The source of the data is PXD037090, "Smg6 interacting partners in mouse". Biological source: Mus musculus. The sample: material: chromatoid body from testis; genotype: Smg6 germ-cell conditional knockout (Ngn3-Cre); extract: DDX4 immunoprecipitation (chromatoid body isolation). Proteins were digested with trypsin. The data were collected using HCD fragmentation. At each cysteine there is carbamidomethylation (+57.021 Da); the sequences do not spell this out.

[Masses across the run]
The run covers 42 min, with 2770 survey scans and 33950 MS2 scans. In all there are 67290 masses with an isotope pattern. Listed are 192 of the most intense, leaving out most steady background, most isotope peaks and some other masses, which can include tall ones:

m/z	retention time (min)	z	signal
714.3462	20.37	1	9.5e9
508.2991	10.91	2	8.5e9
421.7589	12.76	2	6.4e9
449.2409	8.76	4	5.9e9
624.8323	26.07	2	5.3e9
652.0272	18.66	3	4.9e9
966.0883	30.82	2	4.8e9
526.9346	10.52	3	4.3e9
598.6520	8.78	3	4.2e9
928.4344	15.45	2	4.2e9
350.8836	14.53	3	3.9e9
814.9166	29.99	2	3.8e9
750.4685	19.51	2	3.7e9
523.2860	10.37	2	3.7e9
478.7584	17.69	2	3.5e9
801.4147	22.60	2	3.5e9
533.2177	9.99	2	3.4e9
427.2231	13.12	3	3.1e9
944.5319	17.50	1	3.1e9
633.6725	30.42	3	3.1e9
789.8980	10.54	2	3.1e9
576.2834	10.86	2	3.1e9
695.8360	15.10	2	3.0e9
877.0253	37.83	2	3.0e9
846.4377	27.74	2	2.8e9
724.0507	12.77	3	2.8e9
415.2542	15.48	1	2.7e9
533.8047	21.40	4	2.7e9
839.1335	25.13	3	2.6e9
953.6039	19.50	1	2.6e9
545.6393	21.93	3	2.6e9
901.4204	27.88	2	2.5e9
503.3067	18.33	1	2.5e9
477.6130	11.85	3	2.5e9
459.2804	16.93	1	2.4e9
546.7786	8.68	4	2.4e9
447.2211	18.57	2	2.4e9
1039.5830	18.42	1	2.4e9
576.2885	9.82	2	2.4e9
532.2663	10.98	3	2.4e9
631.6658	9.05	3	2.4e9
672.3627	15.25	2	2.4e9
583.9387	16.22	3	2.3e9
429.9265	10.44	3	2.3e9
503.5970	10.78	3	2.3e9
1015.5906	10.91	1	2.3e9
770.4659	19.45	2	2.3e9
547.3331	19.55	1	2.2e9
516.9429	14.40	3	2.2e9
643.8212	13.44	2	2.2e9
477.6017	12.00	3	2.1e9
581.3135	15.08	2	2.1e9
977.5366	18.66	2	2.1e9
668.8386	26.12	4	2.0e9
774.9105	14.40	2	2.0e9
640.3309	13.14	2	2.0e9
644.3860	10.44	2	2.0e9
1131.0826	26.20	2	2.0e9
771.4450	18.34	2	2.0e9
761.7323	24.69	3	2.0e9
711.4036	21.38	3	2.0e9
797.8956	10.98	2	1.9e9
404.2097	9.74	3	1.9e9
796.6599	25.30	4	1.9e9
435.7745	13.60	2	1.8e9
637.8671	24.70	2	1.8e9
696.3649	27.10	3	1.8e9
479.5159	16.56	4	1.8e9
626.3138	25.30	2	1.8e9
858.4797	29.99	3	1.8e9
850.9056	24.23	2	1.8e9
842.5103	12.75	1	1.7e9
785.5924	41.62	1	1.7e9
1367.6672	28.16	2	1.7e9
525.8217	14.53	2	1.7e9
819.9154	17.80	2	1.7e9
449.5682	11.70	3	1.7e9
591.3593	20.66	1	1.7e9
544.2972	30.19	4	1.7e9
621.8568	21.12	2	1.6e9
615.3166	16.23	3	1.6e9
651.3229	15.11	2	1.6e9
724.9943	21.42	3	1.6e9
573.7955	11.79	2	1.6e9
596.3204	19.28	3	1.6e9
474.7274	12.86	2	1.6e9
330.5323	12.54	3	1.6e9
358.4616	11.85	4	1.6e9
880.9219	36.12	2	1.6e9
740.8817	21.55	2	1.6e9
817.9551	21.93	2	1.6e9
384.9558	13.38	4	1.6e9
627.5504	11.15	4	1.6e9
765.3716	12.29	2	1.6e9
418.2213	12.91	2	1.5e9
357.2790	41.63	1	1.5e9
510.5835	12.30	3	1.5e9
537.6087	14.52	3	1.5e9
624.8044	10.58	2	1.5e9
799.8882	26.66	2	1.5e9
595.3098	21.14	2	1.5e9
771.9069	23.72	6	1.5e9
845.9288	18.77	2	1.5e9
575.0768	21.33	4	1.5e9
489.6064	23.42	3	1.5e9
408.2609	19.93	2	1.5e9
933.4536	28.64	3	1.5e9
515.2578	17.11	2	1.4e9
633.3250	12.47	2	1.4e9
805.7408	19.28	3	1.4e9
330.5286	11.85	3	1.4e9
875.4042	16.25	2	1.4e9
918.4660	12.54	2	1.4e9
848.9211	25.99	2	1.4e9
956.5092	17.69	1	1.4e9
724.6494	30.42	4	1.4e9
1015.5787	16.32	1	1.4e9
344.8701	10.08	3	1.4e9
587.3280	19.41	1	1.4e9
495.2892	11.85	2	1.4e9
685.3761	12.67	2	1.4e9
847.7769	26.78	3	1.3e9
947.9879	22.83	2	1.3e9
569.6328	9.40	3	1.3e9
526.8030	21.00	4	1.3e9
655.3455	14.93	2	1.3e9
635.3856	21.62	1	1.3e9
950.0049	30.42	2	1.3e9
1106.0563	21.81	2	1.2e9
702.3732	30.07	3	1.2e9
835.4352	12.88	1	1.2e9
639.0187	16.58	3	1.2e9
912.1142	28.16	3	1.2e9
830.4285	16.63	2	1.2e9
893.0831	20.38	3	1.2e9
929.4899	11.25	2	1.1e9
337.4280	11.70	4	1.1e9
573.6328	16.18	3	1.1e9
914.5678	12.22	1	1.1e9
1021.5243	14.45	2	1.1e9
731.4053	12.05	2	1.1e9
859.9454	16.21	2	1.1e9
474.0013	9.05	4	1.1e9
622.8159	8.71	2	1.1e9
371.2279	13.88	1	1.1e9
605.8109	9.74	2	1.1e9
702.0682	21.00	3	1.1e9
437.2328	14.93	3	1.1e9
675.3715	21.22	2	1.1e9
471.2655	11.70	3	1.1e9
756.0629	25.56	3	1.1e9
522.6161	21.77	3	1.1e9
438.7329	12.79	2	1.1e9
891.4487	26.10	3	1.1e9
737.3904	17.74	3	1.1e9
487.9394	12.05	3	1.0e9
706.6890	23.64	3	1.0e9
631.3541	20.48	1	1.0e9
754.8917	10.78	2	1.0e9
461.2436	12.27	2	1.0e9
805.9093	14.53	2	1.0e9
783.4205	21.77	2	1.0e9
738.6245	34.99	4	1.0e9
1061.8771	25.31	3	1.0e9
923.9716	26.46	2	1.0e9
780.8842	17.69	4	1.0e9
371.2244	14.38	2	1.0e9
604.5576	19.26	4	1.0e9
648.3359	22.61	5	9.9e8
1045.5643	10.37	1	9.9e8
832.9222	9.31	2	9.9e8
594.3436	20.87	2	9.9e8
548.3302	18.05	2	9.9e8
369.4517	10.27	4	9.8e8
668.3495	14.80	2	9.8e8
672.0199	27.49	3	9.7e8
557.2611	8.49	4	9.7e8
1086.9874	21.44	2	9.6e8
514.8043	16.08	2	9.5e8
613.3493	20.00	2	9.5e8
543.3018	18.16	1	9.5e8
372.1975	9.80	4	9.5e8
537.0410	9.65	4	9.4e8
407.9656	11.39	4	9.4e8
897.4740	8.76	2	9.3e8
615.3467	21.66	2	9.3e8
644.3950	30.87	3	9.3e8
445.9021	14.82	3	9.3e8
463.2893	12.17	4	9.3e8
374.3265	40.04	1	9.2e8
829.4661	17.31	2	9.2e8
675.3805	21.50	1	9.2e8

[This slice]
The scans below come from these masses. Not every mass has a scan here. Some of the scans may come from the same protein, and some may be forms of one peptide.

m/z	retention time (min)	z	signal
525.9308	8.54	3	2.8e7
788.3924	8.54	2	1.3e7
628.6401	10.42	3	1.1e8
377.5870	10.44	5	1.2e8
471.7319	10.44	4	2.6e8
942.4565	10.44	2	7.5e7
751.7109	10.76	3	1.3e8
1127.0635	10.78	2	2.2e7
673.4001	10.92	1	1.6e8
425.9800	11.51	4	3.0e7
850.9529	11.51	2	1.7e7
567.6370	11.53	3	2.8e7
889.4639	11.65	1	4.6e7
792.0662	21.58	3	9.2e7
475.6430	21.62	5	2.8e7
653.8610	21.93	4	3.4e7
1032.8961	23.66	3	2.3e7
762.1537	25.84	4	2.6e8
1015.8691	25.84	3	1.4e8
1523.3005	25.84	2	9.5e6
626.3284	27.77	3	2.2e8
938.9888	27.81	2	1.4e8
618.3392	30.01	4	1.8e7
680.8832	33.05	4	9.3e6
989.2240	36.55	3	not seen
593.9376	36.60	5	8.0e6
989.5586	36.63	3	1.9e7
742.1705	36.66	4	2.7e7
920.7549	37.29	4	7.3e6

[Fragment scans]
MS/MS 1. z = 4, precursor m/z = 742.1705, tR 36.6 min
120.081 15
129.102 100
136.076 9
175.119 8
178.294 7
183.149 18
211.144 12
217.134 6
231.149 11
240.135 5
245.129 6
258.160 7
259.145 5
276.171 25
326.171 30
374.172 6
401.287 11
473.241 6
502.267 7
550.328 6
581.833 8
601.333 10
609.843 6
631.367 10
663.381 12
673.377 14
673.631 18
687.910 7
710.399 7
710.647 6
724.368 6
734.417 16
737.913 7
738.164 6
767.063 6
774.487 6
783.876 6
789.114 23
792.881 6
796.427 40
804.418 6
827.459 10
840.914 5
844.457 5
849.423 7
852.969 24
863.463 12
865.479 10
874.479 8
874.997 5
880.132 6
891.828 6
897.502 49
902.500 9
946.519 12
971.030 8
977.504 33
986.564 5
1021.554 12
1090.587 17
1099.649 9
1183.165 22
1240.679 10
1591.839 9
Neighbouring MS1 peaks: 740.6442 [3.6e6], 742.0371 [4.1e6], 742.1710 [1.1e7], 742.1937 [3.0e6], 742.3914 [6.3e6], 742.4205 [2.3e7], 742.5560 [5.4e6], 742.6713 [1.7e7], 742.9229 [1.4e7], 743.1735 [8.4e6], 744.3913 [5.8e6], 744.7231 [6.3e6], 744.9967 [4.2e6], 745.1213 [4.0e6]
Identified fragments: 120.081 (imm F); 175.119 (y1); 183.149 (PL-CO internal); 211.144 (PL internal); 217.134 (FP-CO internal); 245.129 (FP internal); 258.160 (b2-H2O); 259.145 (b2-NH3); 276.171 (b2); 326.171 (PLD internal); 374.172 (PFE internal); 401.287 (y3); 473.241 (FPLD internal); 502.267 (PFEK internal); 581.833 (b10^2); 601.333 (b5); 609.843 (y10^2); 631.367 (b11^2); 663.381 (y5); 673.377 (y23^4); 673.631 (y23^4 iso1); 687.910 (b12^2); 734.417 (y6); 737.913 (parent-NH3^4); 738.164 (parent-NH3^4 iso1); 789.114 (y20^3); 796.427 (y13^2); 827.459 (y21^3); 844.457 (y14-NH3^2); 852.969 (y14^2); 863.463 (y7); 865.479 (b15-H2O^2); 897.502 (y23^3); 902.500 (y15^2); 946.519 (y24^3); 971.030 (y16^2); 977.504 (y8); 986.564 (b17-NH3^2); 1021.554 (y17^2); 1090.587 (y9); 1183.165 (y20^2); 1240.679 (y21^2); 1591.839 (y13)
Peptide: KFPLDPLITHVLPFEKINEAFDLLR (99%)

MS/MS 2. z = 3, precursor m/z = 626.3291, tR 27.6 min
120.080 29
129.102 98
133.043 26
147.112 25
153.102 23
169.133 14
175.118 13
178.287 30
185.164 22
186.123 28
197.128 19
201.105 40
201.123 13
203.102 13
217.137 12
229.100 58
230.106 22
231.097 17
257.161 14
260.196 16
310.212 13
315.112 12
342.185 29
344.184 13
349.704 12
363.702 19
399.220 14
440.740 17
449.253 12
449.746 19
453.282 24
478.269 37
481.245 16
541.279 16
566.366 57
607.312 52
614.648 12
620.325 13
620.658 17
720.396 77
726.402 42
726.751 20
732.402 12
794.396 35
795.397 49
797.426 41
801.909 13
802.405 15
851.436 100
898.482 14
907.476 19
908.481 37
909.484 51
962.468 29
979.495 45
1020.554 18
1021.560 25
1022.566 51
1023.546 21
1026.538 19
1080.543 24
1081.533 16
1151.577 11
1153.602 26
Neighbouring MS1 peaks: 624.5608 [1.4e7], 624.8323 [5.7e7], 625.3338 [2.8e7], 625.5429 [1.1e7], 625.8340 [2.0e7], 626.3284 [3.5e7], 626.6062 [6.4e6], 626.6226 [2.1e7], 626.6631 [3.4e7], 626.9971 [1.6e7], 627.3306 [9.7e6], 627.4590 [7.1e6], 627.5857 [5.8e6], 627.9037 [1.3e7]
Identified fragments: 120.080 (b3-H2O^2); 129.102 (y1-H2O); 133.043 (imm C(cam)); 147.112 (y1); 169.133 (PV-CO internal); 186.123 (GK internal); 197.128 (PV internal); 257.161 (b3); 260.196 (y2); 310.212 (PVI internal); 363.702 (b7^2); 399.220 (b8^2); 440.740 (b9-H2O^2); 449.746 (b9^2); 453.282 (b5); 478.269 (y4); 481.245 (y8-H2O^2); 541.279 (PVICA internal); 566.366 (b6); 607.312 (y5); 620.325 (parent-H2O^3); 620.658 (parent-NH3^3); 720.396 (y6); 726.402 (b7); 797.426 (b8); 801.909 (y14-H2O^2); 802.405 (y14-NH3^2); 851.436 (y7); 898.482 (b9); 962.468 (y8-NH3); 979.495 (y8); 1026.538 (b10); 1080.543 (y9); 1151.577 (y10)
Peptide: AGKPVICATQMLESMIK (99%)

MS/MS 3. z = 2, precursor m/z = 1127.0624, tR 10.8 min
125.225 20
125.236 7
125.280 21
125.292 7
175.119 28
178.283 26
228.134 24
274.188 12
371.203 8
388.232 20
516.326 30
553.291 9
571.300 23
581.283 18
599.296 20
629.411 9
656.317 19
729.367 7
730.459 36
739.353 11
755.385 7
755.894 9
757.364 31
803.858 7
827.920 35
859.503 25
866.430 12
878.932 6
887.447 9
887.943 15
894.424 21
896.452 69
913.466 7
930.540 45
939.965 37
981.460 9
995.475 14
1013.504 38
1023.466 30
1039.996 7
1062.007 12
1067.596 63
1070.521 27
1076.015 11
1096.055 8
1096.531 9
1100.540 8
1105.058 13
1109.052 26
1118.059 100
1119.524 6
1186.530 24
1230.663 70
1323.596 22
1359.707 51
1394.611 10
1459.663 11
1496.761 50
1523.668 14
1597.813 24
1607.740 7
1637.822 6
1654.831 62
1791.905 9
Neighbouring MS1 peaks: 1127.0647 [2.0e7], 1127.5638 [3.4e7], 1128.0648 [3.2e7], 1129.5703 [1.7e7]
Identified fragments: 175.119 (y1); 228.134 (b2); 274.188 (y2); 371.203 (y3-NH3); 388.232 (y3); 516.326 (y4); 571.300 (a5); 581.283 (b5-H2O); 599.296 (b5); 629.411 (y5); 656.317 (b6); 729.367 (a7); 730.459 (y6); 739.353 (b7-H2O); 757.364 (b7); 803.858 (b14-H2O^2); 827.920 (y14^2); 859.503 (y7); 866.430 (a8); 887.447 (y15-H2O^2); 887.943 (y15-NH3^2); 894.424 (b8); 896.452 (y15^2); 930.540 (y8); 939.965 (y16^2); 981.460 (b17-H2O^2); 995.475 (a9); 1013.504 (y17^2); 1023.466 (b9); 1062.007 (y18-NH3^2); 1067.596 (y9); 1070.521 (y18^2); 1118.059 (parent-H2O^2); 1186.530 (b10); 1230.663 (y10); 1323.596 (b11); 1359.707 (y11); 1496.761 (y12); 1523.668 (b13); 1597.813 (y13); 1654.831 (y14); 1791.905 (y15)
Peptide: LNFSHGTHEYHAETIKNVR (99%)

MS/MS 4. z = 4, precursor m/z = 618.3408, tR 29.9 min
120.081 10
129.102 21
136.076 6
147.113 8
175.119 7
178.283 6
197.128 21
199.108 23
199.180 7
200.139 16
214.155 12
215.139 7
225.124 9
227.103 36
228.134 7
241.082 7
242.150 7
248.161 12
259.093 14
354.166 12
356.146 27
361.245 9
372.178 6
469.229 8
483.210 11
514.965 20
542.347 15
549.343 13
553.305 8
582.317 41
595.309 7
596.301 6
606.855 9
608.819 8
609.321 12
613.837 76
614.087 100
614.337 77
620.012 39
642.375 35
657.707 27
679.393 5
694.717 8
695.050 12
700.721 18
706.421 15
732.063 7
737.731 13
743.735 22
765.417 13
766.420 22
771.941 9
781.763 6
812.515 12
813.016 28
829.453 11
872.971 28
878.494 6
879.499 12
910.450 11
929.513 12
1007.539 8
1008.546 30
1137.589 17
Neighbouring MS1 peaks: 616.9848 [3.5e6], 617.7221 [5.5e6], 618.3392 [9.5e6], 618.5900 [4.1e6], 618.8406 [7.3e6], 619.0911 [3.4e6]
Identified fragments: 175.119 (y1); 197.128 (TI-H2O internal); 200.139 (KA internal); 214.155 (a2); 215.139 (TI internal); 225.124 (b2-NH3); 241.082 (EE-H2O internal); 242.150 (b2); 259.093 (EE internal); 354.166 (b3-NH3); 372.178 (LEE internal); 483.210 (b4-NH3); 514.965 (y14^3); 549.343 (y10^2); 553.305 (y15^3); 582.317 (y16^3); 595.309 (b5-H2O); 606.855 (y11^2); 613.837 (parent-H2O^4); 614.087 (parent-NH3^4); 614.337 (parent-NH3^4 iso1); 620.012 (y17^3); 642.375 (y12^2); 657.707 (y18^3); 700.721 (y19^3); 706.421 (y13^2); 743.735 (y20^3); 771.941 (y14^2); 829.453 (y15^2); 872.971 (y16^2); 910.450 (b8-H2O); 929.513 (y17^2)
Peptide: QLEELLSDMKADVTRLPATIAR (99%)

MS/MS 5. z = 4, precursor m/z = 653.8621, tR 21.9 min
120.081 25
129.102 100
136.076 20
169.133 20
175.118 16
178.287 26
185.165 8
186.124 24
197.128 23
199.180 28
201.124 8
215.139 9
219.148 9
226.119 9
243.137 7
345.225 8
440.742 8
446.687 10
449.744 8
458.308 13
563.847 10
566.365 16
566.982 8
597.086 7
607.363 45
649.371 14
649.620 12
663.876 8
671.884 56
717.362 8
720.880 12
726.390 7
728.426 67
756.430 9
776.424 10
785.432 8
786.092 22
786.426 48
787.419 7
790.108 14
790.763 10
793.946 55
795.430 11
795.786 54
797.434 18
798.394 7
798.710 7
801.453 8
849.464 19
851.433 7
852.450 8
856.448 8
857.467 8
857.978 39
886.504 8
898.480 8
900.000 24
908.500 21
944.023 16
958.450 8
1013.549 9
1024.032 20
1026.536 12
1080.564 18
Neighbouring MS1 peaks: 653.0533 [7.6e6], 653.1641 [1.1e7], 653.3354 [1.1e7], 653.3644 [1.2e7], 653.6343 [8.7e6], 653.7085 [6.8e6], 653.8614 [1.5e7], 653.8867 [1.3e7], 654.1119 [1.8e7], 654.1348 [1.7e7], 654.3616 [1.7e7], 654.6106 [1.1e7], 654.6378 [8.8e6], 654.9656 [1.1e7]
Relative to scan 2, the neutral mass is about 735.45 Da heavier. The peaks in common include scan 2's b6, b7, b8, b9, b9^2 and b10.
Identified fragments: 120.081 (b3-H2O^2); 169.133 (PV-CO internal); 175.118 (y1); 186.124 (GK internal); 197.128 (PV internal); 440.742 (b9-H2O^2); 449.744 (b9^2); 563.847 (y9^2); 566.365 (b6); 607.363 (y10^2); 671.884 (y11^2); 726.390 (b7); 728.426 (y12^2); 785.432 (y13-NH3^2); 786.092 (y20^3); 786.426 (y20^3 iso1); 793.946 (y13^2); 797.434 (b8); 849.464 (y14-NH3^2); 857.978 (y14^2); 898.480 (b9); 908.500 (y15^2); 944.023 (y16^2); 1024.032 (y17^2); 1026.536 (b10); 1080.564 (y18^2)
Peptide: AGKPVICATQMLESMIKKPRPTR (99%)

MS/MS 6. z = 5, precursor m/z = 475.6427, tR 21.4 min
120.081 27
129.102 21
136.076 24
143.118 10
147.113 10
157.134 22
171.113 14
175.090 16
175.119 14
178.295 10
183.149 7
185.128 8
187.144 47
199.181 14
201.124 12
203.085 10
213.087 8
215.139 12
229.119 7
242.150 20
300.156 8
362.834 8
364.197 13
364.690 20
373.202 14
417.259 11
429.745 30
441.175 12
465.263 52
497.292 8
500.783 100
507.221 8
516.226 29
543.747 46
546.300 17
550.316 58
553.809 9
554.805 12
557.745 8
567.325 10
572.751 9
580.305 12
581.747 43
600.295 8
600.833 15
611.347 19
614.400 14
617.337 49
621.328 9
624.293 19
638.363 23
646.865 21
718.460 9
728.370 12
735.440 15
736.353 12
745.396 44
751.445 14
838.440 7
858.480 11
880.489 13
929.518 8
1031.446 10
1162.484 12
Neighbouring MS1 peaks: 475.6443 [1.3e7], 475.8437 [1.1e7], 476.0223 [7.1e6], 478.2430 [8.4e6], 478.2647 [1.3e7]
Identified fragments: 136.076 (imm Y); 143.118 (VA-CO internal); 157.134 (AI-CO internal); 171.113 (VA internal); 175.119 (y1); 185.128 (AI internal); 242.150 (IQ internal); 364.197 (y6-H2O^2); 364.690 (y6-NH3^2); 373.202 (y6^2); 417.259 (y3); 429.745 (y7^2); 441.175 (b4); 465.263 (y8^2); 500.783 (y9^2); 507.221 (b9-H2O^2); 516.226 (b9^2); 546.300 (y4); 550.316 (y10^2); 581.747 (b10^2); 617.337 (y5); 728.370 (y6-NH3); 745.396 (y6); 858.480 (y7); 929.518 (y8); 1031.446 (b9); 1162.484 (b10)
Peptide: STDHPKYSDMIVAAIQAEKNR (99%)

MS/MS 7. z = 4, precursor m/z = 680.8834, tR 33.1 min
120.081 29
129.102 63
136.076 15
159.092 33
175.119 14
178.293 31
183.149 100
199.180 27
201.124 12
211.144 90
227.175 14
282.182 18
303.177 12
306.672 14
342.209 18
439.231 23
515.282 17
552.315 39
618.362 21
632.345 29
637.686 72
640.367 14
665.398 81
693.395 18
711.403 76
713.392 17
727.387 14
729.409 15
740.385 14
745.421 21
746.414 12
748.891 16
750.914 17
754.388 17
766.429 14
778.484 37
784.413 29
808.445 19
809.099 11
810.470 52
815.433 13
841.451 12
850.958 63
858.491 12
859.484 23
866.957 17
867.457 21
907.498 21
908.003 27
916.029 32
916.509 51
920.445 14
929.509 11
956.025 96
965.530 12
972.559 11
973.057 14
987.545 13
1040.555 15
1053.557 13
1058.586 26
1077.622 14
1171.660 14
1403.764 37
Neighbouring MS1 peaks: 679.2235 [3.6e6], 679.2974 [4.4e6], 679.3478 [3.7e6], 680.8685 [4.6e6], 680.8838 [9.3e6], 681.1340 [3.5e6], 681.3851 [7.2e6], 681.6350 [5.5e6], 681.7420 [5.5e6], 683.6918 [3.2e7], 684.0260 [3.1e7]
Identified fragments: 129.102 (y1-H2O); 282.182 (b3-NH3); 306.672 (b6^2); 515.282 (b5); 632.345 (y5); 637.686 (y17^3); 693.395 (b7-H2O); 711.403 (b7); 745.421 (y6); 750.914 (y13^2); 766.429 (b15-H2O^2); 810.470 (b8); 815.433 (y14^2); 850.958 (y15^2); 907.498 (y16^2); 908.003 (y16^2 iso1); 956.025 (y17^2); 987.545 (y8); 1058.586 (y9); 1171.660 (y10)
Peptide: GLKESPVVPLAESELLAEILEEARK (99%)

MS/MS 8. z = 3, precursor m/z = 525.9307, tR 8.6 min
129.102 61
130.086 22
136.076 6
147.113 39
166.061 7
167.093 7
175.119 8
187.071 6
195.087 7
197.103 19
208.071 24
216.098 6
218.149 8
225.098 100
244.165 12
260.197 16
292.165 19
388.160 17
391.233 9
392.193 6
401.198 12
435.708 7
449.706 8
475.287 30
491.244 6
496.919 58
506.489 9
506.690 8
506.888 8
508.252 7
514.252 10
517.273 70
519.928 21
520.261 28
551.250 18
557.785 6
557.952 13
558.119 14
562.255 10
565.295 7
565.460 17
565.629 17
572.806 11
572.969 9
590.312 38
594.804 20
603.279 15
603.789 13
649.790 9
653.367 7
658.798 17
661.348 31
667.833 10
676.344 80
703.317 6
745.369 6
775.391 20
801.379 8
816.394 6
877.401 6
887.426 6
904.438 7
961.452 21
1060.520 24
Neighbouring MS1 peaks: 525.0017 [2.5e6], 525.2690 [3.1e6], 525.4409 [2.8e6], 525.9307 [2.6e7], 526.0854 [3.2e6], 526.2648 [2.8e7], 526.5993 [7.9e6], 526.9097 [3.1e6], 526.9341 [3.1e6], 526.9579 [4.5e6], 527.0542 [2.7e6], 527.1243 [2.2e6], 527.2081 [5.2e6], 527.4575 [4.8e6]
Identified fragments: 129.102 (y1-H2O); 130.086 (y1-NH3); 136.076 (imm Y); 147.113 (y1); 187.071 (GE internal); 197.103 (a2); 216.098 (SQ internal); 225.098 (b2); 260.197 (y2); 292.165 (YK internal); 388.160 (b3); 391.233 (YKV internal); 392.193 (b7-H2O^2); 401.198 (b7^2); 449.706 (b8-NH3^2); 475.287 (y4); 496.919 (y13^3); 519.928 (parent-H2O^3); 520.261 (parent-NH3^3); 551.250 (b10^2); 590.312 (y5); 594.804 (y11^2); 649.790 (b12-H2O^2); 658.798 (b12^2); 661.348 (y6); 667.833 (y12-NH3^2); 676.344 (y12^2); 775.391 (y7); 801.379 (b7); 904.438 (y8); 961.452 (y9); 1060.520 (y10)
Peptide: SHYKVGENADSQIK (99%)

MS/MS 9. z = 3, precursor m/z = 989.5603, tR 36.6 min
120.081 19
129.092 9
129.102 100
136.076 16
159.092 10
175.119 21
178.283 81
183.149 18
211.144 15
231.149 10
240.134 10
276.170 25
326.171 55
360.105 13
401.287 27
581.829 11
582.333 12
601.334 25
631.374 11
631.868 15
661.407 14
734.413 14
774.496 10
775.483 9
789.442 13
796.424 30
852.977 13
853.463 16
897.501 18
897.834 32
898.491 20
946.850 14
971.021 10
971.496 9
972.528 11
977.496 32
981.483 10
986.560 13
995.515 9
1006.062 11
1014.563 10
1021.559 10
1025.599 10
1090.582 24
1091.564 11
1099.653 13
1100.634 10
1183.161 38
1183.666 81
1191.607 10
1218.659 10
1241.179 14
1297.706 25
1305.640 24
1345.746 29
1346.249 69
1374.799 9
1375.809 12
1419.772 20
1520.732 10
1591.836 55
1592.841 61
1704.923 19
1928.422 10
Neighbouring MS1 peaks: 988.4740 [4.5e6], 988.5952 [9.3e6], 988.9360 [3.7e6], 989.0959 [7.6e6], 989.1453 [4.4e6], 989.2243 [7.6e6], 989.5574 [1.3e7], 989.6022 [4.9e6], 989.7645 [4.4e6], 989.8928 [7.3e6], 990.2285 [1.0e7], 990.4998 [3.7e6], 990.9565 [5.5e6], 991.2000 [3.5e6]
Identified fragments: 120.081 (imm F); 175.119 (y1); 276.170 (b2); 326.171 (PLD internal); 401.287 (y3); 581.829 (b10^2); 582.333 (b10^2 iso1); 601.334 (b5); 631.374 (b11^2); 734.413 (y6); 796.424 (y13^2); 852.977 (y14^2); 897.501 (y23^3); 897.834 (y23^3 iso1); 971.021 (y16^2); 977.496 (y8); 986.560 (b17-NH3^2); 1021.559 (y17^2); 1025.599 (b9); 1090.582 (y9); 1183.161 (y20^2); 1183.666 (y20^2 iso1); 1345.746 (y23^2); 1346.249 (y23^2 iso1); 1374.799 (b12); 1375.809 (b12 iso1); 1591.836 (y13); 1592.841 (y13 iso1); 1704.923 (y14)
Peptide: KFPLDPLITHVLPFEKINEAFDLLR as its M+1 isotope (99%)

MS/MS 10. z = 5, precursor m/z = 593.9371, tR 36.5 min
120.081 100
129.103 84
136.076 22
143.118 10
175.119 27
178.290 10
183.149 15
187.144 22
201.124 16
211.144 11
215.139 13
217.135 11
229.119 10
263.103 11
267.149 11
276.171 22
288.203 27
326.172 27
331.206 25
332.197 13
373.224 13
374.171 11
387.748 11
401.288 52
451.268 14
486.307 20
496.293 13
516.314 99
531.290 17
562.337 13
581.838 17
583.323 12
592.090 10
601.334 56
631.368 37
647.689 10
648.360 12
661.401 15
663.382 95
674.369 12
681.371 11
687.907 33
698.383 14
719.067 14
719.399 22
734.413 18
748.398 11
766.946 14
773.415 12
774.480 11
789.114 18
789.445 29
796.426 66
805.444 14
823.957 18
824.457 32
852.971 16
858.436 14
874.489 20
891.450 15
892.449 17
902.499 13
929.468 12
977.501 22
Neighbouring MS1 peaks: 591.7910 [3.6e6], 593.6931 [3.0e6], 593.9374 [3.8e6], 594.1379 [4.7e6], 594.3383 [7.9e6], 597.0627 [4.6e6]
Same neutral mass as scan 1, in a different charge state and at about the same time. Shared peaks include that scan's y3, y5, y6, y8, y13^2, y14^2, y15^2 and y20^3.
Identified fragments: 120.081 (imm F); 175.119 (y1); 183.149 (PL-CO internal); 187.144 (IT-CO internal); 201.124 (LD-CO internal); 211.144 (PL internal); 215.139 (IT internal); 229.119 (LD internal); 263.103 (FD internal); 276.171 (b2); 288.203 (y2); 326.172 (PLD internal); 332.197 (y5^2); 373.224 (b3); 374.171 (PFE internal); 401.288 (y3); 451.268 (ITHV internal); 486.307 (b4); 516.314 (y4); 531.290 (y13^3); 562.337 (PLITH internal); 581.838 (b10^2); 583.323 (b15^3); 601.334 (b5); 631.368 (b11^2); 647.689 (y16^3); 661.401 (PLITHV internal); 663.382 (y5); 674.369 (y11^2); 681.371 (y17^3); 687.907 (b12^2); 698.383 (b6); 719.067 (y18^3); 719.399 (y18^3 iso1); 734.413 (y6); 789.114 (y20^3); 789.445 (y20^3 iso1); 796.426 (y13^2); 852.971 (y14^2); 874.489 (b15^2); 902.499 (y15^2); 977.501 (y8)
Peptide: KFPLDPLITHVLPFEKINEAFDLLR (99%)

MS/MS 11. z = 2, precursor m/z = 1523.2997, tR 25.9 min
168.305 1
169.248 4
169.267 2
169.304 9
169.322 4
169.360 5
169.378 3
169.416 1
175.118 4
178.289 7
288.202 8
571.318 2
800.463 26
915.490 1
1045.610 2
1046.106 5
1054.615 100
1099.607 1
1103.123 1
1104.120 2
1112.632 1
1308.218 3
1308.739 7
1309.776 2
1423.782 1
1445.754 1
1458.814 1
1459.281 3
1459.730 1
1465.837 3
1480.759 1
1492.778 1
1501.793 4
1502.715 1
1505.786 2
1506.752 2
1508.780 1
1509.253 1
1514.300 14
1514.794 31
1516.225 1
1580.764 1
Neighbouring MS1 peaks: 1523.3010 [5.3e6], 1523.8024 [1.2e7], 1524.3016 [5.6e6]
Identified fragments: 175.118 (y1); 288.202 (y2); 571.318 (y5); 800.463 (y7); 915.490 (y8); 1045.610 (y19-H2O^2); 1046.106 (y19-NH3^2); 1054.615 (y19^2); 1099.607 (y10); 1103.123 (y20-H2O^2); 1308.218 (y24^2); 1465.837 (y14); 1514.300 (parent-H2O^2); 1514.794 (parent-NH3^2); 1580.764 (b14)
Peptide: EATESFASDPILYRPVAVALDTKGPEIR (90%)

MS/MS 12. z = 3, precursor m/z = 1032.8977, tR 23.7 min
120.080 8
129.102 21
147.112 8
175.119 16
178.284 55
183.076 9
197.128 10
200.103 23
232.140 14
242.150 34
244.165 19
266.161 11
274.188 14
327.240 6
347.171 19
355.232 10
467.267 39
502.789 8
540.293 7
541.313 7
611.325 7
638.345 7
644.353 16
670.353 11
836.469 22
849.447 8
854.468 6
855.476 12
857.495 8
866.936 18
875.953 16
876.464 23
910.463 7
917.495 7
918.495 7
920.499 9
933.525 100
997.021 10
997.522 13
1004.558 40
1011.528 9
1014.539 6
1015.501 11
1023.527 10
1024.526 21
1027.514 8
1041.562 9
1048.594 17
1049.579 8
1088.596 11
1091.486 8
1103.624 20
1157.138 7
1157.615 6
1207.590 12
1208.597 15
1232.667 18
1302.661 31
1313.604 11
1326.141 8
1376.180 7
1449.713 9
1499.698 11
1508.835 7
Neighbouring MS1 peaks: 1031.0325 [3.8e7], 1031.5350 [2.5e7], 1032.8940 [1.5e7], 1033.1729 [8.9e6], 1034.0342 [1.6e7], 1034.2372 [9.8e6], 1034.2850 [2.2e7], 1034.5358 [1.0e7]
Identified fragments: 120.080 (imm F); 175.119 (y1); 242.150 (b3); 266.161 (HK internal); 274.188 (y2); 327.240 (a4); 355.232 (b4); 467.267 (y8^2); 502.789 (y9^2); 540.293 (y4); 541.313 (b5); 611.325 (y5); 638.345 (b11-NH3^2); 670.353 (b6); 836.469 (y7); 875.953 (b15^2); 920.499 (b8); 933.525 (y8); 997.021 (b17^2); 997.522 (b17^2 iso1); 1004.558 (y9); 1024.526 (y18^2); 1048.594 (b9); 1088.596 (y19^2); 1103.624 (y10); 1157.138 (y20^2); 1232.667 (y11)
Peptide: AAVLWELHKPFTIEDIEVAPPKAHEVR as its M+1 isotope (99%)

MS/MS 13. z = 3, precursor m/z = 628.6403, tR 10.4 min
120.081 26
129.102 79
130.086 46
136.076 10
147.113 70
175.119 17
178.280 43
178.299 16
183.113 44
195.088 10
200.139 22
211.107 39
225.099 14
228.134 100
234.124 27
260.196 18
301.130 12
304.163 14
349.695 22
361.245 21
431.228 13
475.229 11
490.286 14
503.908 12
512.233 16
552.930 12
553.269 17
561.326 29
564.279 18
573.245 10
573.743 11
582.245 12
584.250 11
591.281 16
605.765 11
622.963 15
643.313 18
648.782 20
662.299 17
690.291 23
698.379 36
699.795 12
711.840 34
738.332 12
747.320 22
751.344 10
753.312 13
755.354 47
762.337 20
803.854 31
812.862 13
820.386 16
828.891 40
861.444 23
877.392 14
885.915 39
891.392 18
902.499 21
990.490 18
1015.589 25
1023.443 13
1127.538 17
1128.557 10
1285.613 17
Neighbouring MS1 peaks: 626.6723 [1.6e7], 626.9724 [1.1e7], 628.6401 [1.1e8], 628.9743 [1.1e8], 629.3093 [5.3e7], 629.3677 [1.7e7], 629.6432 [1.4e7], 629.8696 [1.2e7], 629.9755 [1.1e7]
Compared with scan 3, the neutral mass is about 369.21 Da lighter. Recurring here: that scan's b2. Moved by the same mass: that scan's y4 to 147.113 (y1 here), y5 to 260.196 (y2 here), y6 to 361.245 (y3 here), y7 to 490.286 (y4 here), y8 to 561.326 (y5 here).
Identified fragments: 120.081 (imm F); 129.102 (y1-H2O); 130.086 (y1-NH3); 136.076 (imm Y); 147.113 (y1); 195.088 (HG internal); 200.139 (a2); 211.107 (b2-NH3); 225.099 (SH internal); 228.134 (b2); 260.196 (y2); 301.130 (YH internal); 349.695 (y6^2); 361.245 (y3); 431.228 (y7^2); 490.286 (y4); 503.908 (y13^3); 512.233 (b9^2); 552.930 (y14^3); 553.269 (y14^3 iso1); 561.326 (y5); 564.279 (y9^2); 622.963 (parent-NH3^3); 643.313 (y11^2); 662.299 (b11^2); 698.379 (y6); 711.840 (y12^2); 755.354 (y13^2); 762.337 (b13^2); 803.854 (b14-H2O^2); 812.862 (b14^2); 820.386 (y14-NH3^2); 828.891 (y14^2); 861.444 (y7); 877.392 (b8-NH3); 885.915 (y15^2); 990.490 (y8); 1127.538 (y9); 1285.613 (y11)
Peptide: LNFSHGTHEYHAETIK (99%)

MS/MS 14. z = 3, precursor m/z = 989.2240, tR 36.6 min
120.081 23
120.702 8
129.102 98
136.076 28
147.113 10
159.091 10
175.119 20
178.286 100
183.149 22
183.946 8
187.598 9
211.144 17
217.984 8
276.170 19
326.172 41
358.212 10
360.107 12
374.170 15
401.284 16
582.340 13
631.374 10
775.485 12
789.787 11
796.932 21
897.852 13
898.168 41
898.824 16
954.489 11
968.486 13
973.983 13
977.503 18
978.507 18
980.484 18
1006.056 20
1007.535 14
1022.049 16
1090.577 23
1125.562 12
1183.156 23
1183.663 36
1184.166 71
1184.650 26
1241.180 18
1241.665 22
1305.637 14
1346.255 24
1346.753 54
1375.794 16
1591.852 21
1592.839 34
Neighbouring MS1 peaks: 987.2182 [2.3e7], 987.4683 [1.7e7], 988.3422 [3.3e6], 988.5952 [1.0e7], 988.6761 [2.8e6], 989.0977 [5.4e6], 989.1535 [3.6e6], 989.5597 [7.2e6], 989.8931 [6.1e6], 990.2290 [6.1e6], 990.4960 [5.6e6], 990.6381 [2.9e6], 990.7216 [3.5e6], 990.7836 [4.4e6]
Same neutral mass as scan 10, in a different charge state and at about the same time. The peaks in common include scan 10's b2, b11^2, y1, y3 and y8.
Identified fragments: 120.081 (imm F); 175.119 (y1); 276.170 (b2); 401.284 (y3); 631.374 (b11^2); 977.503 (y8); 978.507 (y8 iso1); 1090.577 (y9); 1183.156 (y20^2); 1183.663 (y20^2 iso1); 1184.166 (y20^2 iso2); 1591.852 (y13)
Peptide: KFPLDPLITHVLPFEKINEAFDLLR (90%)

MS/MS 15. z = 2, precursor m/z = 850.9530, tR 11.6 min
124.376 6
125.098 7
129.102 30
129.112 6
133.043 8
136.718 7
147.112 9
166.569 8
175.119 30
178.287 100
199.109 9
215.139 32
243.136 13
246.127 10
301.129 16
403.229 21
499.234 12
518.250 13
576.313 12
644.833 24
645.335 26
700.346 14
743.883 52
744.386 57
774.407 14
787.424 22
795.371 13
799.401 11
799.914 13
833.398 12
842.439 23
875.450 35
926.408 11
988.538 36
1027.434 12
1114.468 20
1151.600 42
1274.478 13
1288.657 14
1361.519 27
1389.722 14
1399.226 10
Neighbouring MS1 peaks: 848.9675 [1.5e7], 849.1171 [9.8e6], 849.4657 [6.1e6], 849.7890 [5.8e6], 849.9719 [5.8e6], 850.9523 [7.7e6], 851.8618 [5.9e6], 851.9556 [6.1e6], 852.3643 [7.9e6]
Identified fragments: 129.112 (imm R); 175.119 (y1); 199.109 (TP internal); 215.139 (b2); 301.129 (HY internal); 403.229 (y3); 518.250 (y4); 644.833 (y10^2); 645.335 (y10^2 iso1); 743.883 (y12^2); 744.386 (y12^2 iso1); 774.407 (y6); 842.439 (parent-NH3^2); 875.450 (y7); 988.538 (y8); 1151.600 (y9); 1288.657 (y10)
Peptide: LTPTHYLTKQDVER (99%)

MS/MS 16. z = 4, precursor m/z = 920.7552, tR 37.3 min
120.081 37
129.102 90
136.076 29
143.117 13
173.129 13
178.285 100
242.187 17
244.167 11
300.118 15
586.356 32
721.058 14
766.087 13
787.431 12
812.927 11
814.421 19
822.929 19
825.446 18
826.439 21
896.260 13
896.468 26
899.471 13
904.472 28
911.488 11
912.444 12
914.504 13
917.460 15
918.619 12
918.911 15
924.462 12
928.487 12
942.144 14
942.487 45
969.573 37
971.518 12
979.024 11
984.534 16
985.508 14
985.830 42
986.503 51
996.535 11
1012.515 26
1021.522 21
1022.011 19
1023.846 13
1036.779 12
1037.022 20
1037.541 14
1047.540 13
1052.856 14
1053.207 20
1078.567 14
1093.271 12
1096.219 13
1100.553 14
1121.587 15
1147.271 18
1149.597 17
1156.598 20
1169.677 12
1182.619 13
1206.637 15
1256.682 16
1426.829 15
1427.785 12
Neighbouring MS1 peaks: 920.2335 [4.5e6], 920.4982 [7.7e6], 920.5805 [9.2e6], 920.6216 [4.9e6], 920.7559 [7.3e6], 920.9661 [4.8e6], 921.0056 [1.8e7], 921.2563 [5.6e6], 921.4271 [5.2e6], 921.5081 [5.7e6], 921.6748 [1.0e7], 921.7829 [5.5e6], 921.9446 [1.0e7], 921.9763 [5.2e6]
Identified fragments: 120.081 (imm F); 129.102 (y1-H2O); 136.076 (imm Y); 242.187 (b2); 586.356 (y5); 814.421 (b15-NH3^2); 822.929 (b15^2); 896.468 (b16^2); 904.472 (b25^3); 969.573 (y9); 1012.515 (b18-H2O^2); 1021.522 (b18^2); 1169.677 (y11); 1426.829 (y14)
Peptide: LKASLDRPFTDLESAFYSIVGLSSLGVQVPDVKK (60%); else something unlisted (40%)

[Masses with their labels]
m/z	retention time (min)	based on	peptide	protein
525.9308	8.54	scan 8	SHYKVGENADSQIK	H1-0
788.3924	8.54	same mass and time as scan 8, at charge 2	SHYKVGENADSQIK	H1-0
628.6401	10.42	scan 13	LNFSHGTHEYHAETIK	Pkm
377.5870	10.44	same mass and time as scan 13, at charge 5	LNFSHGTHEYHAETIK	Pkm
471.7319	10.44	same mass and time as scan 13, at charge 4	LNFSHGTHEYHAETIK	Pkm
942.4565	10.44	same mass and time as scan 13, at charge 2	LNFSHGTHEYHAETIK	Pkm
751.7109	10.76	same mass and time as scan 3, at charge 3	LNFSHGTHEYHAETIKNVR	Pkm
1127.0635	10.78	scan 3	LNFSHGTHEYHAETIKNVR	Pkm
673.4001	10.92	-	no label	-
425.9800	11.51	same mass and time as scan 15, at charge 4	LTPTHYLTKQDVER	Rpn2
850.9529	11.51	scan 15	LTPTHYLTKQDVER	Rpn2
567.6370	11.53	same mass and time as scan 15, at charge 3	LTPTHYLTKQDVER	Rpn2
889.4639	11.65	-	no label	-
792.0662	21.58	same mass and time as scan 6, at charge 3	STDHPKYSDMIVAAIQAEKNR	H1-0
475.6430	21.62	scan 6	STDHPKYSDMIVAAIQAEKNR	H1-0
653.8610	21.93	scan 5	AGKPVICATQMLESMIKKPRPTR	Pkm
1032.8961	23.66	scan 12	AAVLWELHKPFTIEDIEVAPPKAHEVR as its M+1 isotope	Adh1
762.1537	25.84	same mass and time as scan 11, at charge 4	EATESFASDPILYRPVAVALDTKGPEIR	Pkm
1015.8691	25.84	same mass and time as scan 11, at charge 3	EATESFASDPILYRPVAVALDTKGPEIR	Pkm
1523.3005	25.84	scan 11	EATESFASDPILYRPVAVALDTKGPEIR	Pkm
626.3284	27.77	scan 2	AGKPVICATQMLESMIK	Pkm
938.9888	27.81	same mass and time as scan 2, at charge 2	AGKPVICATQMLESMIK	Pkm
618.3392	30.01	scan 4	QLEELLSDMKADVTRLPATIAR	Chd4
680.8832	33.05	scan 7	GLKESPVVPLAESELLAEILEEARK	Dhdh
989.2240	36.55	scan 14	KFPLDPLITHVLPFEKINEAFDLLR	Adh1
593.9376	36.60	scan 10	KFPLDPLITHVLPFEKINEAFDLLR	Adh1
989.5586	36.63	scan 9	KFPLDPLITHVLPFEKINEAFDLLR as its M+1 isotope	Adh1
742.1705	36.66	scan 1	KFPLDPLITHVLPFEKINEAFDLLR	Adh1
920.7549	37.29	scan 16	LKASLDRPFTDLESAFYSIVGLSSLGVQVPDVKK (uncertain)	Rpn2, if the peptide is right

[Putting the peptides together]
- Scans 1, 9, 10, 12 and 14: 2 peptides of Alcohol dehydrogenase 1 (Adh1, P00329). These scans cover residues 12-38 and 340-364 of its 375 residues.
- Scans 2, 3, 5, 11 and 13: 5 peptides of Pyruvate kinase PKM (Pkm, P52480). These scans cover residues 74-120 and 320-342 of its 531 residues.
- Scans 6 and 8: 2 peptides of Histone H1.0 (H1-0, P10922). These scans cover residues 22-42 and 56-69 of its 194 residues.